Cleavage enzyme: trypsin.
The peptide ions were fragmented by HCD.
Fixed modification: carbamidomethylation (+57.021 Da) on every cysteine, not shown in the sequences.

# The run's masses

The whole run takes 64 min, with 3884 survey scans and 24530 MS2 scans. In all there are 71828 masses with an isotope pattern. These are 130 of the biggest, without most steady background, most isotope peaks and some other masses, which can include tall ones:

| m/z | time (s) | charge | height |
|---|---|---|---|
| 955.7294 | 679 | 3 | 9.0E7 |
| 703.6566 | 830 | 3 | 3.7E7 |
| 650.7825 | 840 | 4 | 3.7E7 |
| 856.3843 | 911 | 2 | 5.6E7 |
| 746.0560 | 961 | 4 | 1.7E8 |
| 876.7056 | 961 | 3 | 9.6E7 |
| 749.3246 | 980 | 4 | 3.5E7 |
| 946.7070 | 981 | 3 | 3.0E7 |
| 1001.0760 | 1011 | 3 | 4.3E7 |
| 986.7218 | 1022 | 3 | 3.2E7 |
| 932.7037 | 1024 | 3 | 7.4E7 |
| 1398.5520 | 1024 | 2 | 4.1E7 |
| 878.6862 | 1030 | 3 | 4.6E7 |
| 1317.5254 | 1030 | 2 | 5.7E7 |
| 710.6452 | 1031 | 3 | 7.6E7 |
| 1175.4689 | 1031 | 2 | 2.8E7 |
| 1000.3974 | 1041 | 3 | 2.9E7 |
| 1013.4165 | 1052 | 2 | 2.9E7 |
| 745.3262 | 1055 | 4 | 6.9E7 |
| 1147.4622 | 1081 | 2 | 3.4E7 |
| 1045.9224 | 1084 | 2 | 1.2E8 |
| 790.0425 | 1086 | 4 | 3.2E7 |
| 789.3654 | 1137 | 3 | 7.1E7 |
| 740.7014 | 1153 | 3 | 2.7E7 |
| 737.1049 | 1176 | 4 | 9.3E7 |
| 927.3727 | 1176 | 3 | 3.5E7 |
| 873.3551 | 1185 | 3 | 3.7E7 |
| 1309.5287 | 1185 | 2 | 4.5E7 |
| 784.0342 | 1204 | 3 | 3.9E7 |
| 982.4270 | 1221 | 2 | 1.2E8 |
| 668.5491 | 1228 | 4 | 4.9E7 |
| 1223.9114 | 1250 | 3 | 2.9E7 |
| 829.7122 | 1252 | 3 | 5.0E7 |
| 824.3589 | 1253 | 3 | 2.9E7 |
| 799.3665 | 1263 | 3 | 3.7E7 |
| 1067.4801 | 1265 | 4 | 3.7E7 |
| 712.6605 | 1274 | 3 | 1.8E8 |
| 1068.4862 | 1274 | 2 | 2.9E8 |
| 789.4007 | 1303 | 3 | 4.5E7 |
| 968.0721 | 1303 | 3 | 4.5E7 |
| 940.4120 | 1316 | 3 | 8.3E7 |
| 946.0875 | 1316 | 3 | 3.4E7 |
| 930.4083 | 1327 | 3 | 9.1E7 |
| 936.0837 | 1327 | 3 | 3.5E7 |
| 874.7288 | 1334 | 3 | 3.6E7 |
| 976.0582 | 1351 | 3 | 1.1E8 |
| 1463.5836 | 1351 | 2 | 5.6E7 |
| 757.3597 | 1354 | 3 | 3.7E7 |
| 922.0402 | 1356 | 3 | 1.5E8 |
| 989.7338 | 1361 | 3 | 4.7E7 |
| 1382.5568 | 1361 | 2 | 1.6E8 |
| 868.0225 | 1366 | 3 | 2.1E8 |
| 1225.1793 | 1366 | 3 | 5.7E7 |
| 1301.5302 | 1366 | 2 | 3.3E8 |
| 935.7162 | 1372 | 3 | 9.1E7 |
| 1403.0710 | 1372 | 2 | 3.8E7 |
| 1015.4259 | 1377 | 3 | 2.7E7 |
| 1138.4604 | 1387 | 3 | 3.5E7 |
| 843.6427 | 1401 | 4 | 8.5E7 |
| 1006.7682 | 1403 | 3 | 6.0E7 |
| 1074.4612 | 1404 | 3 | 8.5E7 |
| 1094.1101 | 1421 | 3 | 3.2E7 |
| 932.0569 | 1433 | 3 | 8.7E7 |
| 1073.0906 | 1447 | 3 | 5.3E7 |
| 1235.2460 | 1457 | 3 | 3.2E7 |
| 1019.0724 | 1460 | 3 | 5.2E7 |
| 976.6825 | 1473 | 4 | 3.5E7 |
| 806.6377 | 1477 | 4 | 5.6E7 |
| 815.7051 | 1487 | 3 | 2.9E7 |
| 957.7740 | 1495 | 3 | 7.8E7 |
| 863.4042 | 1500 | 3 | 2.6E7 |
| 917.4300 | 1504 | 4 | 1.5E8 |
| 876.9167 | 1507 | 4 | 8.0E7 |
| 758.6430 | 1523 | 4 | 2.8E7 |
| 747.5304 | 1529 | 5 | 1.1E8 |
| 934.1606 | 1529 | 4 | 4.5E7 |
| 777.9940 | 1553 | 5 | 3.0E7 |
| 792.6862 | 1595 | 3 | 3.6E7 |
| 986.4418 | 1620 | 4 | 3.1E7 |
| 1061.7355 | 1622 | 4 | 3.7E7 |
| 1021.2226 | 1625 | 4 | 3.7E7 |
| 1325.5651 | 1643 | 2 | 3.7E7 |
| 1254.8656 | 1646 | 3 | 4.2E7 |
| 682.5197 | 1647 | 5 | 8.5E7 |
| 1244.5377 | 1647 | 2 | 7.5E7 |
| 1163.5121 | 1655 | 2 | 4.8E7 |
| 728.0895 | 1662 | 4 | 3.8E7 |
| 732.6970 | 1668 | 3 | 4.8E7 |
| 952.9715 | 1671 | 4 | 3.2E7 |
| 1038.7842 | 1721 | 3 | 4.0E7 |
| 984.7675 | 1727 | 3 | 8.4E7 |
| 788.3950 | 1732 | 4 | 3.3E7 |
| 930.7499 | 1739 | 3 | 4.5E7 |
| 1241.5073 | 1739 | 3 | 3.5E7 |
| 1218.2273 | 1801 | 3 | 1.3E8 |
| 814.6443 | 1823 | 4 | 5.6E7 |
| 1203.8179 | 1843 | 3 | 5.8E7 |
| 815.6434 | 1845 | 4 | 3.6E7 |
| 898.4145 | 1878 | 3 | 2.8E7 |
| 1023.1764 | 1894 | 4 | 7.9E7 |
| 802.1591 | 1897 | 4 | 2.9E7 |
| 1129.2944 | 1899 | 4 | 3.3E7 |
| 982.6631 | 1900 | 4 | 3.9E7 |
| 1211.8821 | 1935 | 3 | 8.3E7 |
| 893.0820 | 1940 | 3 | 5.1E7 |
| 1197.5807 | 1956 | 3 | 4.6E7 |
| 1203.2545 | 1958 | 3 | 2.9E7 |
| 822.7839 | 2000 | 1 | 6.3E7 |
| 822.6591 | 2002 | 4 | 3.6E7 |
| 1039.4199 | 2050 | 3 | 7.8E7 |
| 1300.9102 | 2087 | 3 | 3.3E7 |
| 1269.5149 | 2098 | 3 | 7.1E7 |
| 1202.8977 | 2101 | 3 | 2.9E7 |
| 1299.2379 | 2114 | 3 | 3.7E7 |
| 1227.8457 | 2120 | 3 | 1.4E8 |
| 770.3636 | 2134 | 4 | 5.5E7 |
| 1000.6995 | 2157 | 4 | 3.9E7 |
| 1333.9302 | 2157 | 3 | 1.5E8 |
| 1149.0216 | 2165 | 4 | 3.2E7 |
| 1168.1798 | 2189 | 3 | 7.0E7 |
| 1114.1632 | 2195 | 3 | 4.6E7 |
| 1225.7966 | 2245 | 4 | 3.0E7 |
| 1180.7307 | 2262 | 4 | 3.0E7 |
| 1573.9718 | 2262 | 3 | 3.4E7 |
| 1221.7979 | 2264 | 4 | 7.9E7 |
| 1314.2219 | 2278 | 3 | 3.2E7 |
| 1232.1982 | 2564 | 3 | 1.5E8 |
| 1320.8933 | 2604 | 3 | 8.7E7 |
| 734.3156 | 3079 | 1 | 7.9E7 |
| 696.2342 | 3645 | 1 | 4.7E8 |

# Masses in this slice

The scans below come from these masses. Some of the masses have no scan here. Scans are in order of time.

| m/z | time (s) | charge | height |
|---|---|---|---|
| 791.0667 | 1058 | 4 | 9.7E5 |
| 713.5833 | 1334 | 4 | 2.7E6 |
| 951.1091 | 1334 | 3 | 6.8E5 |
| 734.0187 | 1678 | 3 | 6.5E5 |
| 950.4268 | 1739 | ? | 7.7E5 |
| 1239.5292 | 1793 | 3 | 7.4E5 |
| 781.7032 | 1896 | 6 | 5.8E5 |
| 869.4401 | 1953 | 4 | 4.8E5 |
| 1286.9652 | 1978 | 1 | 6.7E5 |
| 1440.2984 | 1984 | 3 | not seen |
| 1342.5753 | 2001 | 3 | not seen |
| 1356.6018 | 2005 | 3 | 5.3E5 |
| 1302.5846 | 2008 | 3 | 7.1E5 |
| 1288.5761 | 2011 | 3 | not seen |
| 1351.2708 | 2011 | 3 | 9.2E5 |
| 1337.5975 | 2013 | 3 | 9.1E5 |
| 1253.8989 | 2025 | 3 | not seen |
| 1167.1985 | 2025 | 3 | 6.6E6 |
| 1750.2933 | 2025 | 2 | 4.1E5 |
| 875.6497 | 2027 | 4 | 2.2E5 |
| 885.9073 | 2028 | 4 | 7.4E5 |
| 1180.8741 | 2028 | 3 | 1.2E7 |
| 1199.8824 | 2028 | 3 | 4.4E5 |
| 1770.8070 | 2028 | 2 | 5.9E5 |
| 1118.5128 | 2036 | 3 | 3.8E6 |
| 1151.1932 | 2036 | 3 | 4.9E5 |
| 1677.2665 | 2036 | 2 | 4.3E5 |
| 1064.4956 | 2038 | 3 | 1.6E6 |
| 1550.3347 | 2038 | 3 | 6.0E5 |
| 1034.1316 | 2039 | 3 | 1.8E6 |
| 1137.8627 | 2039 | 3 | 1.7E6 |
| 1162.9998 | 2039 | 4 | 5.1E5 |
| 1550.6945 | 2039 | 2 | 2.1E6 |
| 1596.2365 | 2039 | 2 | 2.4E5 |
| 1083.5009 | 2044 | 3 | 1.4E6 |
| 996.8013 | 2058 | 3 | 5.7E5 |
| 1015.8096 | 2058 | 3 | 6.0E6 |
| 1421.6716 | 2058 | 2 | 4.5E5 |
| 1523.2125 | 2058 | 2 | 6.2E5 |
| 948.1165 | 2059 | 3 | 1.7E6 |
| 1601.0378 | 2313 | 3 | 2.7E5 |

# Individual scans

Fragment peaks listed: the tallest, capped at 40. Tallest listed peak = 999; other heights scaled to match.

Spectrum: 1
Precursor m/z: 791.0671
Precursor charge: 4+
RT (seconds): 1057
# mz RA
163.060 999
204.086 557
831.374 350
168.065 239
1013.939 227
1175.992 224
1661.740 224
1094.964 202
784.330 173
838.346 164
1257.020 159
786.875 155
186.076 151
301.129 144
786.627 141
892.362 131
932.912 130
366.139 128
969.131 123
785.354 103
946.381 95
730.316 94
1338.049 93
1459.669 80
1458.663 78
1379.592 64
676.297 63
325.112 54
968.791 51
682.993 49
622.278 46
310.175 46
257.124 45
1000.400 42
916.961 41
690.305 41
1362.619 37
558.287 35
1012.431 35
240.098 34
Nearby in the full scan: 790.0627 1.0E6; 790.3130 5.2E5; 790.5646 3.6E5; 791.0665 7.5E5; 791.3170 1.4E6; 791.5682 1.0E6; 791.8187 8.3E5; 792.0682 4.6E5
Top hit: unidentified

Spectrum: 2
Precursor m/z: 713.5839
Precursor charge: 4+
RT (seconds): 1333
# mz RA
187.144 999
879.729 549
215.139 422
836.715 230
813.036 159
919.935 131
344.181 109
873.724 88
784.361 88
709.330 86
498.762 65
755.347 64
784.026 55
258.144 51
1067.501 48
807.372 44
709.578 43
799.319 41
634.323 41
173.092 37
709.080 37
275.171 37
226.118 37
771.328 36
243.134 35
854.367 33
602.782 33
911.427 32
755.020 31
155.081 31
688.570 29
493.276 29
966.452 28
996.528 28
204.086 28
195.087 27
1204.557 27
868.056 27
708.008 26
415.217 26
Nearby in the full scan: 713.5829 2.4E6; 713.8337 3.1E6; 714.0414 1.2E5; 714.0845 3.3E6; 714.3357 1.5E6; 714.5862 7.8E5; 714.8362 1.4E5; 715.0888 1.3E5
Top hit: TLEASSTEGHPGAPSPQHTDQTEAFQK, probability 0.90
Matched peaks:
* 155.08 = PG internal
* 187.14 = a_2
* 195.09 = GH internal
* 215.14 = b_2
* 226.12 = PQ internal
* 243.13 = LE internal
* 258.14 = y_2-NH3
* 275.17 = y_2
* 344.18 = b_3
* 415.22 = b_4
* 493.28 = y_4
* 602.78 = y_10^2
* 709.08 = p-H2O^4
* 709.33 = p-NH3^4
* 709.58 = p-NH3^4 isotope
* 755.02 = y_21^3
* 755.35 = y_21^3 isotope
* 784.03 = y_22^3
* 784.36 = y_22^3 isotope
* 807.37 = y_14^2
* 813.04 = y_23^3
* 836.72 = y_24^3
* 879.73 = y_25^3
* 911.43 = y_17-NH3^2
* 919.94 = y_17^2
* 966.45 = y_8
* 1067.50 = y_9
* 1204.56 = y_10

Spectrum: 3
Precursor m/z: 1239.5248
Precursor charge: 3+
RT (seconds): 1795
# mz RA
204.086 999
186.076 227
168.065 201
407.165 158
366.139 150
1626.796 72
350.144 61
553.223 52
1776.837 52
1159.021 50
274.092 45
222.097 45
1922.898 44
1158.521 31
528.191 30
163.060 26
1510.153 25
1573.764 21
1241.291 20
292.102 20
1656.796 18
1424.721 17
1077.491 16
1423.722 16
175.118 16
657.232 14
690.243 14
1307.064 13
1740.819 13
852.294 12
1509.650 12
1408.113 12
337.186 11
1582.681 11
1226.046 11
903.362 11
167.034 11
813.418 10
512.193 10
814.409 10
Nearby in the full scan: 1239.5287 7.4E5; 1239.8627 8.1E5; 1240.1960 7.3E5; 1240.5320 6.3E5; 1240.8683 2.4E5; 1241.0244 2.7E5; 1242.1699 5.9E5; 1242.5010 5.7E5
Top hit: unidentified

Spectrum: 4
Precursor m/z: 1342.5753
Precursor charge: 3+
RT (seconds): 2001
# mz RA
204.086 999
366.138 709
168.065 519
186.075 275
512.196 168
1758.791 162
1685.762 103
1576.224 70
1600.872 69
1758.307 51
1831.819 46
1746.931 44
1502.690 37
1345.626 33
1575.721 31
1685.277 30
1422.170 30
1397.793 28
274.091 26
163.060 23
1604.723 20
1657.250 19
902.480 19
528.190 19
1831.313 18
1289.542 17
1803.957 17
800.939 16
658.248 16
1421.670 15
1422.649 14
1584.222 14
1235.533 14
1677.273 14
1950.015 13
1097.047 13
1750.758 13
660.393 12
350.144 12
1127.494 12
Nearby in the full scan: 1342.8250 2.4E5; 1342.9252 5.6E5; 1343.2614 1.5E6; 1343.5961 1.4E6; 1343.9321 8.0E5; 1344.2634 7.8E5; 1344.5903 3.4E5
Top hit: no confident match

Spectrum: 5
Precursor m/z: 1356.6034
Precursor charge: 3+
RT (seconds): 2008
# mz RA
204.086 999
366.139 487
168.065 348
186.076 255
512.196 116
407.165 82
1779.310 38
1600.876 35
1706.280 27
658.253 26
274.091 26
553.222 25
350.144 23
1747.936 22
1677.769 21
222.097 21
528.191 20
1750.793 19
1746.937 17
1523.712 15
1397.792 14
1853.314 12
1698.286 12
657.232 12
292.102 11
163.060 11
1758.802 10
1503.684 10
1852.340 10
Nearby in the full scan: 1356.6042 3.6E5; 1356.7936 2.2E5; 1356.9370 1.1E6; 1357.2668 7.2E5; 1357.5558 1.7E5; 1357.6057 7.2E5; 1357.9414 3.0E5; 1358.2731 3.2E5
Top hit: not identified

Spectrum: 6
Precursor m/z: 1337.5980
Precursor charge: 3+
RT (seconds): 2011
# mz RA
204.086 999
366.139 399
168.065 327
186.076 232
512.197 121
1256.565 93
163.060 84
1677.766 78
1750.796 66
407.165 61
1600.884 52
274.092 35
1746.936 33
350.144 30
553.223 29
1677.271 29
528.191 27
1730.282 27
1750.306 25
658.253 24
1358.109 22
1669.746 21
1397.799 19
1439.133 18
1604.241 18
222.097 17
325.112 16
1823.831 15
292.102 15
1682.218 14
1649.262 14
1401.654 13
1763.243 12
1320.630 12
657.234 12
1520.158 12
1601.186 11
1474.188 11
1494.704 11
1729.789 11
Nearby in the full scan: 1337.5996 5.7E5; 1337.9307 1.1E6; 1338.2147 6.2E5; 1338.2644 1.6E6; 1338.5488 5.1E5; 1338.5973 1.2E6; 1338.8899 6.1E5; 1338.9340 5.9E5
Top hit: no peptide assigned

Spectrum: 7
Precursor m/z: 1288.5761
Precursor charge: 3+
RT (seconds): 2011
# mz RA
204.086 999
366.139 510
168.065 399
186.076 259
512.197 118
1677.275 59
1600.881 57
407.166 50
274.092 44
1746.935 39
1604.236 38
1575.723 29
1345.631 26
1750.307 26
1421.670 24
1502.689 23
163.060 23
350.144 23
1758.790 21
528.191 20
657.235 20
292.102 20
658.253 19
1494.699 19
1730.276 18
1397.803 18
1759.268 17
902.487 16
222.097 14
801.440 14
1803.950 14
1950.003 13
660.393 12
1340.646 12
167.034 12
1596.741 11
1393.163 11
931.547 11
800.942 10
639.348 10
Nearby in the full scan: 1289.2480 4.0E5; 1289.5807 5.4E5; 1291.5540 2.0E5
Top hit: VPGN(+2465.89)VTAVLGETLK, probability 0.90
Matched peaks:
* 168.07 = HexNAc-2H2O
* 186.08 = HexNAc-H2O
* 204.09 = HexNAc
* 274.09 = NeuAc-H2O
* 292.10 = NeuAc
* 366.14 = HexHexNAc
* 512.20 = HexHexNAcFuc
* 528.19 = Hex2HexNAc
* 639.35 = b_7
* 657.24 = HexHexNAcNeuAc
* 660.39 = y_6
* 800.94 = Y1^2
* 801.44 = Y1^2 isotope
* 902.49 = Y2^2
* 931.55 = y_9
* 1397.80 = Y0
* 1600.88 = Y1
* 1746.94 = Y1+Fuc
* 1803.95 = Y2
* 1950.00 = Y2+Fuc

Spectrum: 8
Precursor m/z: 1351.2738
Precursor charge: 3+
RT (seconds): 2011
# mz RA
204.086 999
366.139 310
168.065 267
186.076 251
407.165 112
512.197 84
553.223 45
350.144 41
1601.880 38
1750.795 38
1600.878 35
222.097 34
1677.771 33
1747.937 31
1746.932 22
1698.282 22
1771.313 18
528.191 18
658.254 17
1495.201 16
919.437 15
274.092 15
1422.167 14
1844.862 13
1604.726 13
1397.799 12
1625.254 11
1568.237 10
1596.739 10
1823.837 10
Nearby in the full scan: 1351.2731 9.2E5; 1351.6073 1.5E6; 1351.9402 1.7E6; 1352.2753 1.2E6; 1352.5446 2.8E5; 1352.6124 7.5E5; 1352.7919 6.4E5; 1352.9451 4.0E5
Top hit: unidentified

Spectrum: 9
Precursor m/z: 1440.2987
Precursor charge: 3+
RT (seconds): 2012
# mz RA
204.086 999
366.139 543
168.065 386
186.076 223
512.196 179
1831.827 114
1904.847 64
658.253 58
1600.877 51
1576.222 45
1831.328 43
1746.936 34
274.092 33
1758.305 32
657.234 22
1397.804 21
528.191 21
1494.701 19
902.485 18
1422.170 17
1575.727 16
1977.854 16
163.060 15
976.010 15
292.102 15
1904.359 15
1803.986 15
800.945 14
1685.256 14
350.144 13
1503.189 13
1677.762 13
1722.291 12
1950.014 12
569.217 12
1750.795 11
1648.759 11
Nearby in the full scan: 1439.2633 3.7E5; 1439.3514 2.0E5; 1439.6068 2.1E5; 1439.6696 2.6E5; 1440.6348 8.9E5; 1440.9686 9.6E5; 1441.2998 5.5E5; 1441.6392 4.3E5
Top hit: unknown

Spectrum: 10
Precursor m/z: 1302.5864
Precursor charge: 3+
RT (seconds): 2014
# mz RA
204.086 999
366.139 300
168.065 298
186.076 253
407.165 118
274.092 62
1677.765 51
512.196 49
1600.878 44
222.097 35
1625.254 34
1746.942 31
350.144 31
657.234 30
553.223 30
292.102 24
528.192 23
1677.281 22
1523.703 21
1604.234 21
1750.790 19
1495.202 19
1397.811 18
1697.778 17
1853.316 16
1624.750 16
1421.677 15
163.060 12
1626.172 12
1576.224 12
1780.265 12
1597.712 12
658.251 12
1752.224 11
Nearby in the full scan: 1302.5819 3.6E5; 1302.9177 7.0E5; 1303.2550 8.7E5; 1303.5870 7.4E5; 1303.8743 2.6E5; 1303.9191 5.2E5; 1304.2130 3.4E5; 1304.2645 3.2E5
Top hit: no peptide assigned

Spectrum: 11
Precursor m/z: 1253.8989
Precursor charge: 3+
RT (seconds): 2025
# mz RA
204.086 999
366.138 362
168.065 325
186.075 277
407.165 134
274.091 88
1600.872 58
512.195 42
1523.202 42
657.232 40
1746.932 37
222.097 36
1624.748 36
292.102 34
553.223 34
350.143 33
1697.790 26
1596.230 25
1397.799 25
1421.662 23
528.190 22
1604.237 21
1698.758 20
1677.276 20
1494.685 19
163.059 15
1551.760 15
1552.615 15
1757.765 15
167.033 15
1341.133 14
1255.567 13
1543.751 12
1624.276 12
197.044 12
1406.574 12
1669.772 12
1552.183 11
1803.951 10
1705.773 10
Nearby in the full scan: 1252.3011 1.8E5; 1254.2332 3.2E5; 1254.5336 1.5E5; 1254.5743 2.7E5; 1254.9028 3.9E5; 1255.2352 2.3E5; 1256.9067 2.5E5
Top hit: no peptide assigned

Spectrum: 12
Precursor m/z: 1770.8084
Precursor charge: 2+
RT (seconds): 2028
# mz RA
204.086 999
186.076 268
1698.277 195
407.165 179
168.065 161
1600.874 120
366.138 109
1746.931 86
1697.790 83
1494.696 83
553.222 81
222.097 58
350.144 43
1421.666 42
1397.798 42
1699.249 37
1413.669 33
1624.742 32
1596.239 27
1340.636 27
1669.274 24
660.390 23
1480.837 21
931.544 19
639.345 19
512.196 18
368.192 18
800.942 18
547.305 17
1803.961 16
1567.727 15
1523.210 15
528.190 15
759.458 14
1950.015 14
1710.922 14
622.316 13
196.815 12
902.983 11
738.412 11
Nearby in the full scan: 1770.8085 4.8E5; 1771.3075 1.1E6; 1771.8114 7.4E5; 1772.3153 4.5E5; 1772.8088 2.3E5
Top hit: VPGNVTAVLGETLK with an N-glycan of about 2143 Da, composition not settled, probability 0.90
Matched peaks:
* 168.07 = HexNAc-2H2O
* 186.08 = HexNAc-H2O
* 204.09 = HexNAc
* 366.14 = HexHexNAc
* 368.19 = b_4
* 512.20 = HexHexNAcFuc
* 528.19 = Hex2HexNAc
* 547.31 = y_5
* 622.32 = b_7-NH3
* 639.35 = b_7
* 660.39 = y_6
* 738.41 = b_8
* 759.46 = y_7
* 800.94 = Y1^2
* 931.54 = y_9
* 1397.80 = Y0
* 1600.87 = Y1
* 1746.93 = Y1+Fuc
* 1803.96 = Y2
* 1950.02 = Y2+Fuc

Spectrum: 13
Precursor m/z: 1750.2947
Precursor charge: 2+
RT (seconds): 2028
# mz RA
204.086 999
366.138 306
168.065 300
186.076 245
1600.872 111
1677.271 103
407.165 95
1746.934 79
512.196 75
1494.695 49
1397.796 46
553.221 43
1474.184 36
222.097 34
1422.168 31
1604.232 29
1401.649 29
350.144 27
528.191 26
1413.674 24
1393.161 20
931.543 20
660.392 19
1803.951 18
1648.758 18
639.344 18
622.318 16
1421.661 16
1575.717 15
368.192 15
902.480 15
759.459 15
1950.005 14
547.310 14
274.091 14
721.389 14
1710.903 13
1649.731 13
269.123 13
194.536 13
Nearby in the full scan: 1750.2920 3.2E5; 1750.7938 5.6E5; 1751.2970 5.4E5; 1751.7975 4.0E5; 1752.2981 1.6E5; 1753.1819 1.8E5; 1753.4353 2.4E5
Top hit: VPGNVTAVLGETLK, glycosylated (about 2102 Da of glycan, composition uncertain), probability 0.90
Matched peaks:
* 168.07 = HexNAc-2H2O
* 186.08 = HexNAc-H2O
* 204.09 = HexNAc
* 269.12 = PGN internal
* 366.14 = HexHexNAc
* 368.19 = b_4
* 512.20 = HexHexNAcFuc
* 528.19 = Hex2HexNAc
* 547.31 = y_5
* 622.32 = b_7-NH3
* 639.34 = b_7
* 660.39 = y_6
* 721.39 = b_8-NH3
* 759.46 = y_7
* 902.48 = Y2^2
* 931.54 = y_9
* 1397.80 = Y0
* 1600.87 = Y1
* 1746.93 = Y1+Fuc
* 1803.95 = Y2
* 1950.01 = Y2+Fuc

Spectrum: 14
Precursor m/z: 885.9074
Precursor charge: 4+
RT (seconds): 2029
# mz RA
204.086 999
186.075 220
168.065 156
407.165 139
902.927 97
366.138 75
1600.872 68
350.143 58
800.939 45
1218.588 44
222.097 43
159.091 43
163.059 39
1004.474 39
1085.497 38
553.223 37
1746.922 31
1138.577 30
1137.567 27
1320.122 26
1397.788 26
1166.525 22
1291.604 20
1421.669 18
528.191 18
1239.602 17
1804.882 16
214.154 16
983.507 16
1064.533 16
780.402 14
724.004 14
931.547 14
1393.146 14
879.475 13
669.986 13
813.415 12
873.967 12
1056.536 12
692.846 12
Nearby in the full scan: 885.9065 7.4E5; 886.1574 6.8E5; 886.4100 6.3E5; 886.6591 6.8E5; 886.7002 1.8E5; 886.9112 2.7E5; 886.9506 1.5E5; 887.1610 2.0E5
Top hit: no peptide assigned

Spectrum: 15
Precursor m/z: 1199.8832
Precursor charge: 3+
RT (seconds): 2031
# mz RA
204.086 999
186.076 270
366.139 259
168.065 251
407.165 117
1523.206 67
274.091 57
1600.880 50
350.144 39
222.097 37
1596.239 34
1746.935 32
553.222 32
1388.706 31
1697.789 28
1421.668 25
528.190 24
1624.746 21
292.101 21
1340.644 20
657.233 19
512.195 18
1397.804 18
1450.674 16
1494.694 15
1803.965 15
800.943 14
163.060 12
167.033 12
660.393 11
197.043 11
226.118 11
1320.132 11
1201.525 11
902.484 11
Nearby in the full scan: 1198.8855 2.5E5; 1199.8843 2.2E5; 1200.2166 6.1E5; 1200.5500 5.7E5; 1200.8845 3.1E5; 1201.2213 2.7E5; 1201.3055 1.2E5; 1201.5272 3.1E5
Top hit: not identified

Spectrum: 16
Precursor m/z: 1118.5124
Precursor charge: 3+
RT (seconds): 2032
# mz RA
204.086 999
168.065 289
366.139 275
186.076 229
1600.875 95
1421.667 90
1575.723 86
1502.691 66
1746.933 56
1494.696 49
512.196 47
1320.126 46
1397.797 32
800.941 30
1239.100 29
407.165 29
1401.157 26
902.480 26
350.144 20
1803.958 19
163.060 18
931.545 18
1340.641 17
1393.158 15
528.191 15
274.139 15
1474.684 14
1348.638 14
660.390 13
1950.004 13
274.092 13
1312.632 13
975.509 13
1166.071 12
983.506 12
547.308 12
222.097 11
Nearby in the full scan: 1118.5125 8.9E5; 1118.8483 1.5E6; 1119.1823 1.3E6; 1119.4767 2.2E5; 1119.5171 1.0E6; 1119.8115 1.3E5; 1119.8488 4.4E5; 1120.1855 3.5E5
Top hit: VPGNVTAVLGETLK with an N-glycan of about 1956 Da, composition not settled, probability 0.90
Matched peaks:
* 168.07 = HexNAc-2H2O
* 186.08 = HexNAc-H2O
* 204.09 = HexNAc
* 366.14 = HexHexNAc
* 512.20 = HexHexNAcFuc
* 528.19 = Hex2HexNAc
* 547.31 = y_5
* 660.39 = y_6
* 800.94 = Y1^2
* 902.48 = Y2^2
* 931.55 = y_9
* 975.51 = Y2+Fuc^2
* 983.51 = Y3^2
* 1397.80 = Y0
* 1600.88 = Y1
* 1746.93 = Y1+Fuc
* 1803.96 = Y2
* 1950.00 = Y2+Fuc

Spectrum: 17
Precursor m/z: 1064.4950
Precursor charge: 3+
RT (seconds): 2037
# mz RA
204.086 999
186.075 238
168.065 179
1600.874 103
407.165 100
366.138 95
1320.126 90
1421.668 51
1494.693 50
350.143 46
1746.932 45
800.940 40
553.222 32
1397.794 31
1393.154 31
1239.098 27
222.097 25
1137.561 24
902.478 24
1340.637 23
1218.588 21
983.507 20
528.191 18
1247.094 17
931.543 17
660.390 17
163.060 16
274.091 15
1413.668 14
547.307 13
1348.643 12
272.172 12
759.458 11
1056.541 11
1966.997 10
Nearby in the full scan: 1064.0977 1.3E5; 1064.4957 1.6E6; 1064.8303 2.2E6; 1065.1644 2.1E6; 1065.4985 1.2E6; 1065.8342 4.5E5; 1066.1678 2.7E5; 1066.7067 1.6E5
Top hit: VPGNVTAVLGETLK plus an N-glycan near 1794 Da; its composition is open, probability 0.90
Matched peaks:
* 168.07 = HexNAc-2H2O
* 186.08 = HexNAc-H2O
* 204.09 = HexNAc
* 366.14 = HexHexNAc
* 528.19 = Hex2HexNAc
* 547.31 = y_5
* 660.39 = y_6
* 759.46 = y_7
* 800.94 = Y1^2
* 902.48 = Y2^2
* 931.54 = y_9
* 983.51 = Y3^2
* 1397.79 = Y0
* 1600.87 = Y1
* 1746.93 = Y1+Fuc

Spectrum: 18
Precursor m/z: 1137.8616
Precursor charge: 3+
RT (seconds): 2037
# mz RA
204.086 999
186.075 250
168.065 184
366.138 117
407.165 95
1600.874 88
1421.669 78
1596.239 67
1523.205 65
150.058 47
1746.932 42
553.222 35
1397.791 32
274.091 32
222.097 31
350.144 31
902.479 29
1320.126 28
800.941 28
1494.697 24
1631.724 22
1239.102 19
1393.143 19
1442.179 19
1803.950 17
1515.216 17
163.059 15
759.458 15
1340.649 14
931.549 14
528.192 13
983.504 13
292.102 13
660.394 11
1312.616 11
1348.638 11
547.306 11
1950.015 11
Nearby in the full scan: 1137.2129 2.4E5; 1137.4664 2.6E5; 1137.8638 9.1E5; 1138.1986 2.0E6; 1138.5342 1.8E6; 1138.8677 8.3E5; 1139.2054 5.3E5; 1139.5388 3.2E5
Top hit: VPGNVTAVLGETLK with an N-glycan of about 2013 Da, composition not settled, taking the precursor as the M+1 isotope peak, probability 0.90
Matched peaks:
* 168.07 = HexNAc-2H2O
* 186.08 = HexNAc-H2O
* 204.09 = HexNAc
* 366.14 = HexHexNAc
* 528.19 = Hex2HexNAc
* 547.31 = y_5
* 660.39 = y_6
* 759.46 = y_7
* 800.94 = Y1^2
* 902.48 = Y2^2
* 931.55 = y_9
* 983.50 = Y3^2
* 1397.79 = Y0
* 1600.87 = Y1
* 1746.93 = Y1+Fuc
* 1803.95 = Y2
* 1950.02 = Y2+Fuc

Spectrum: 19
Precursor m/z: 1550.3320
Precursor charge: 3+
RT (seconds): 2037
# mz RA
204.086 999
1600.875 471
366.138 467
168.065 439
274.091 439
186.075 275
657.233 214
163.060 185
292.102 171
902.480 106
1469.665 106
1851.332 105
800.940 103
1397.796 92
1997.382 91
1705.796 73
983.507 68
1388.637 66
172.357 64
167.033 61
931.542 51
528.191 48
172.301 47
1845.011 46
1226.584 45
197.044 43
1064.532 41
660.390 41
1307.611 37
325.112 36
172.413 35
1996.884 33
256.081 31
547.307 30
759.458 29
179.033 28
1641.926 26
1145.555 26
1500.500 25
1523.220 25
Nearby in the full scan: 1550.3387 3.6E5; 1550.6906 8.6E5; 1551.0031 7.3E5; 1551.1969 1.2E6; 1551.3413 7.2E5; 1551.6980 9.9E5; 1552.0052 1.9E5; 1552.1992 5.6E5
Top hit: VPGN(+3251.16)VTAVLGETLK, probability 0.90
Matched peaks:
* 168.07 = HexNAc-2H2O
* 186.08 = HexNAc-H2O
* 204.09 = HexNAc
* 274.09 = NeuAc-H2O
* 292.10 = NeuAc
* 366.14 = HexHexNAc
* 528.19 = Hex2HexNAc
* 547.31 = y_5
* 657.23 = HexHexNAcNeuAc
* 660.39 = y_6
* 759.46 = y_7
* 800.94 = Y1^2
* 902.48 = Y2^2
* 931.54 = y_9
* 983.51 = Y3^2
* 1064.53 = Y4^2
* 1145.56 = Y5^2
* 1397.80 = Y0
* 1600.88 = Y1

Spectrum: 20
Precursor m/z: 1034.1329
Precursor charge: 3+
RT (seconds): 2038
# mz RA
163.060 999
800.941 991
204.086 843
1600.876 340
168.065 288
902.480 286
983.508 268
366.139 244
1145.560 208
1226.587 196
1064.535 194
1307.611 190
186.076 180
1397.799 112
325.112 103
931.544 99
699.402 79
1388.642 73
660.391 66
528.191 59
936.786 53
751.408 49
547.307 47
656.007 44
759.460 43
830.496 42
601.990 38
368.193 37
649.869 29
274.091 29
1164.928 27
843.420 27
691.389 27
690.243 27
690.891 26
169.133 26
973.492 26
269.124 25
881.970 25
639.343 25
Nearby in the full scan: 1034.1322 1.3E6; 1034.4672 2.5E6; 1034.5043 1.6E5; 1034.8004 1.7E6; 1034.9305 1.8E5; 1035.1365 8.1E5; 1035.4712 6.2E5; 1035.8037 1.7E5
Top hit: VPGNVTAVLGETLK with an N-glycan of about 1703 Da, composition not settled, probability 0.90
Matched peaks:
* 168.07 = HexNAc-2H2O
* 169.13 = a_2
* 186.08 = HexNAc-H2O
* 204.09 = HexNAc
* 269.12 = PGN internal
* 366.14 = HexHexNAc
* 368.19 = b_4
* 528.19 = Hex2HexNAc
* 547.31 = y_5
* 601.99 = Y2^3
* 639.34 = b_7
* 649.87 = y_13^2
* 656.01 = Y3^3
* 660.39 = y_6
* 699.40 = Y0^2
* 759.46 = y_7
* 800.94 = Y1^2
* 830.50 = y_8
* 902.48 = Y2^2
* 931.54 = y_9
* 983.51 = Y3^2
* 1064.54 = Y4^2
* 1145.56 = Y5^2
* 1397.80 = Y0
* 1600.88 = Y1

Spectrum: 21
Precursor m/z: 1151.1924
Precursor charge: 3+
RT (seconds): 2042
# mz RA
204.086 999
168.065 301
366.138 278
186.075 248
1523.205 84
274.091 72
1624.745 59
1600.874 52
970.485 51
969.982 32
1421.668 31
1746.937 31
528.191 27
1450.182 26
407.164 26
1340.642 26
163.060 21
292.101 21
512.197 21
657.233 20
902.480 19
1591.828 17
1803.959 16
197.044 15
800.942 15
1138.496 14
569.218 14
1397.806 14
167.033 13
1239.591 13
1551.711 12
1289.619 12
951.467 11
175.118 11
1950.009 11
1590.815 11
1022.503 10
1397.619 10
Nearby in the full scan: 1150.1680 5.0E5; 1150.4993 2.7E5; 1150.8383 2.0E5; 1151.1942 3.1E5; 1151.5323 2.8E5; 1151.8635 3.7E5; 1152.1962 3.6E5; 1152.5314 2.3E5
Top hit: no peptide assigned

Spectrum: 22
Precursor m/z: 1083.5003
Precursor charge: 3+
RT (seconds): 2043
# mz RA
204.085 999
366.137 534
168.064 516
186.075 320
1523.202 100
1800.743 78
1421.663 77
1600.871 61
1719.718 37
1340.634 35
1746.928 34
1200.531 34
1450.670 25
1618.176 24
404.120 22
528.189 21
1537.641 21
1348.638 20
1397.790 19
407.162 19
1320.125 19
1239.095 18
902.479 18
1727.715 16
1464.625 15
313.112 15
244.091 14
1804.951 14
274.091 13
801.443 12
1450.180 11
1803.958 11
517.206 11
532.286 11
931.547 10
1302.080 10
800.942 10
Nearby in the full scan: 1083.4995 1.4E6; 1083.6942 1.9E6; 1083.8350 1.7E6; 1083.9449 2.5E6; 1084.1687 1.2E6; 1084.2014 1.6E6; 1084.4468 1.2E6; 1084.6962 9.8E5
Top hit: not identified

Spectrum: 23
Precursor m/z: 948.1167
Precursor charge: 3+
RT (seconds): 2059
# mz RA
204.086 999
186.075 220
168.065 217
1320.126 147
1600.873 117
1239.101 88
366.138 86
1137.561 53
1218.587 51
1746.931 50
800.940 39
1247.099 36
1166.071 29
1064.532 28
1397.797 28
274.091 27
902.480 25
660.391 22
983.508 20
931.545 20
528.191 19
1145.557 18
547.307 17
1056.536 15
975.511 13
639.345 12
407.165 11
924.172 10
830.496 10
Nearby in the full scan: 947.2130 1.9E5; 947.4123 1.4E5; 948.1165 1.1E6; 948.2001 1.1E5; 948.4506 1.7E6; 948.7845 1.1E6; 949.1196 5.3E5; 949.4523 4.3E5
Top hit: VPGN(+1444.53)VTAVLGETLK, probability 0.90
Matched peaks:
* 168.07 = HexNAc-2H2O
* 186.08 = HexNAc-H2O
* 204.09 = HexNAc
* 366.14 = HexHexNAc
* 528.19 = Hex2HexNAc
* 547.31 = y_5
* 639.35 = b_7
* 660.39 = y_6
* 800.94 = Y1^2
* 830.50 = y_8
* 902.48 = Y2^2
* 931.55 = y_9
* 975.51 = Y2+Fuc^2
* 983.51 = Y3^2
* 1064.53 = Y4^2
* 1145.56 = Y5^2
* 1397.80 = Y0
* 1600.87 = Y1
* 1746.93 = Y1+Fuc

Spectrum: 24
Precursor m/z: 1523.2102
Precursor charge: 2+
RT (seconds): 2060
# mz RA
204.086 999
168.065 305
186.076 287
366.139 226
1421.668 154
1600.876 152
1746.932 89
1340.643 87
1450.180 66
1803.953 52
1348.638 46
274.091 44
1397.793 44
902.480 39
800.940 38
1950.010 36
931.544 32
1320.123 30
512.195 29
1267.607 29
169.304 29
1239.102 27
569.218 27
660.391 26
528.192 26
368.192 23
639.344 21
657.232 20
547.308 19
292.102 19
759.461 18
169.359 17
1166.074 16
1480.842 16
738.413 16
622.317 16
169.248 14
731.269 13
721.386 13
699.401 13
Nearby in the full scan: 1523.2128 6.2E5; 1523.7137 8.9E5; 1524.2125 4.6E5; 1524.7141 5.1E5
Top hit: VPGNVTAVLGETLK carrying about 1648 Da of N-glycan of unsettled composition, probability 0.90
Matched peaks:
* 168.07 = HexNAc-2H2O
* 186.08 = HexNAc-H2O
* 204.09 = HexNAc
* 366.14 = HexHexNAc
* 368.19 = b_4
* 512.20 = HexHexNAcFuc
* 528.19 = Hex2HexNAc
* 547.31 = y_5
* 622.32 = b_7-NH3
* 639.34 = b_7
* 660.39 = y_6
* 699.40 = Y0^2
* 721.39 = b_8-NH3
* 738.41 = b_8
* 759.46 = y_7
* 800.94 = Y1^2
* 902.48 = Y2^2
* 931.54 = y_9
* 1397.79 = Y0
* 1600.88 = Y1
* 1746.93 = Y1+Fuc
* 1803.95 = Y2
* 1950.01 = Y2+Fuc

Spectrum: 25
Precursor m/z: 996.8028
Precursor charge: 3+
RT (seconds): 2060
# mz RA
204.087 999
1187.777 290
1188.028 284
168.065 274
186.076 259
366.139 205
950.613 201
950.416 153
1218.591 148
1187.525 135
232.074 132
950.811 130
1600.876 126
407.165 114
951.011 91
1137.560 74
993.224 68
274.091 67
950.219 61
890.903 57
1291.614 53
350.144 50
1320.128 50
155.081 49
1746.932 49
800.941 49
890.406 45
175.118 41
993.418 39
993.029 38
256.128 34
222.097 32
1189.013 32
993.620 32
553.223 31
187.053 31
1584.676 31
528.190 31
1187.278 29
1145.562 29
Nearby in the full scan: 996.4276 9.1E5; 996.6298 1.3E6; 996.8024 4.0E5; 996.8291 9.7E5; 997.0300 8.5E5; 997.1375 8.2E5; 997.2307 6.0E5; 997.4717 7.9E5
Top hit: unassigned

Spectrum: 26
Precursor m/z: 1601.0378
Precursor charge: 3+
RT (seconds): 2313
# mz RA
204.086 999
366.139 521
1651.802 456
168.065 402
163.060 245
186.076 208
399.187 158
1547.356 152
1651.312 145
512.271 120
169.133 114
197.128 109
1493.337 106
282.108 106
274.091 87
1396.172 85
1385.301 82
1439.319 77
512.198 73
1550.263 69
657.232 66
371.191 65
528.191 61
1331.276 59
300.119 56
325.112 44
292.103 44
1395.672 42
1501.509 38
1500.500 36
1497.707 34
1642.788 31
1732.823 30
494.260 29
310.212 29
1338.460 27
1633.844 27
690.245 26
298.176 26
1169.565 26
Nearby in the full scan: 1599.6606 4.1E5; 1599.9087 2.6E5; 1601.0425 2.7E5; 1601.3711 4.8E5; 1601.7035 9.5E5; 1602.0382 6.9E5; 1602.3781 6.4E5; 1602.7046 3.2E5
Top hit: no reliable match

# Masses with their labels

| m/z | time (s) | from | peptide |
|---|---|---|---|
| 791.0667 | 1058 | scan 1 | unlabelled |
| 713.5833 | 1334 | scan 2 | TLEASSTEGHPGAPSPQHTDQTEAFQK |
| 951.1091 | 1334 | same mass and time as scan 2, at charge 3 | TLEASSTEGHPGAPSPQHTDQTEAFQK |
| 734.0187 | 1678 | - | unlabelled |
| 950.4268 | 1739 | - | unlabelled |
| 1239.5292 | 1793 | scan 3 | unlabelled |
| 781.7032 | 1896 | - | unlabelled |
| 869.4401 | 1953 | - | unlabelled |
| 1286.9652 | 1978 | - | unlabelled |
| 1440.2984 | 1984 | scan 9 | unlabelled |
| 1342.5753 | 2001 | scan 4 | unlabelled |
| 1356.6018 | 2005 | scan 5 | unlabelled |
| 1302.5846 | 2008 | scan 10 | unlabelled |
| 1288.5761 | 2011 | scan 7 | VPGN(+2465.89)VTAVLGETLK |
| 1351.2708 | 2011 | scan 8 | unlabelled |
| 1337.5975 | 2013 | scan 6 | unlabelled |
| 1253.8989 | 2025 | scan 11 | unlabelled |
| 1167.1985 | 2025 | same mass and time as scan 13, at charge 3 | VPGNVTAVLGETLK carrying about 2102 Da of N-glycan of unsettled composition |
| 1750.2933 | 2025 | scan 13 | VPGNVTAVLGETLK, glycosylated (about 2102 Da of glycan, composition uncertain) |
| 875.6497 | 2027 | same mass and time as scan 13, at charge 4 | VPGNVTAVLGETLK plus an N-glycan near 2102 Da; its composition is open |
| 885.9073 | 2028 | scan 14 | unlabelled |
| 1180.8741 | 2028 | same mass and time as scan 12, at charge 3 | VPGNVTAVLGETLK plus an N-glycan near 2143 Da; its composition is open |
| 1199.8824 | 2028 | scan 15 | unlabelled |
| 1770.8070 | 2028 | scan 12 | VPGNVTAVLGETLK plus an N-glycan near 2143 Da; its composition is open |
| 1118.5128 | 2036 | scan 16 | VPGNVTAVLGETLK carrying about 1956 Da of N-glycan of unsettled composition |
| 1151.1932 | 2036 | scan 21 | unlabelled |
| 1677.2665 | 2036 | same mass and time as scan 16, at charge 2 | VPGNVTAVLGETLK with an N-glycan of about 1956 Da, composition not settled |
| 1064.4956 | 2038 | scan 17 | VPGNVTAVLGETLK plus an N-glycan near 1794 Da; its composition is open |
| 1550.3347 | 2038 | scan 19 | VPGN(+3251.16)VTAVLGETLK |
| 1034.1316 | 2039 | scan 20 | VPGNVTAVLGETLK carrying about 1703 Da of N-glycan of unsettled composition |
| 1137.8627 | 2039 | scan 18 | VPGNVTAVLGETLK plus an N-glycan near 2013 Da; its composition is open, taking the precursor as the M+1 isotope peak |
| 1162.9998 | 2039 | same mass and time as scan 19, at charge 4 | VPGN(+3251.16)VTAVLGETLK |
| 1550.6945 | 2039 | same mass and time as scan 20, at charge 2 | VPGNVTAVLGETLK plus an N-glycan near 1703 Da; its composition is open |
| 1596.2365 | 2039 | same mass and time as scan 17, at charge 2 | VPGNVTAVLGETLK with an N-glycan of about 1794 Da, composition not settled |
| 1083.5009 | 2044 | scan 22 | unlabelled |
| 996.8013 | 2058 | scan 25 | unlabelled |
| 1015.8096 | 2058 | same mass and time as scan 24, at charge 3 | VPGNVTAVLGETLK plus an N-glycan near 1648 Da; its composition is open |
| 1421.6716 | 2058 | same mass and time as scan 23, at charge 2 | VPGN(+1444.53)VTAVLGETLK |
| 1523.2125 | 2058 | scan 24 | VPGNVTAVLGETLK with an N-glycan of about 1648 Da, composition not settled |
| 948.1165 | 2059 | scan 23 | VPGN(+1444.53)VTAVLGETLK |
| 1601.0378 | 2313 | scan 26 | unlabelled |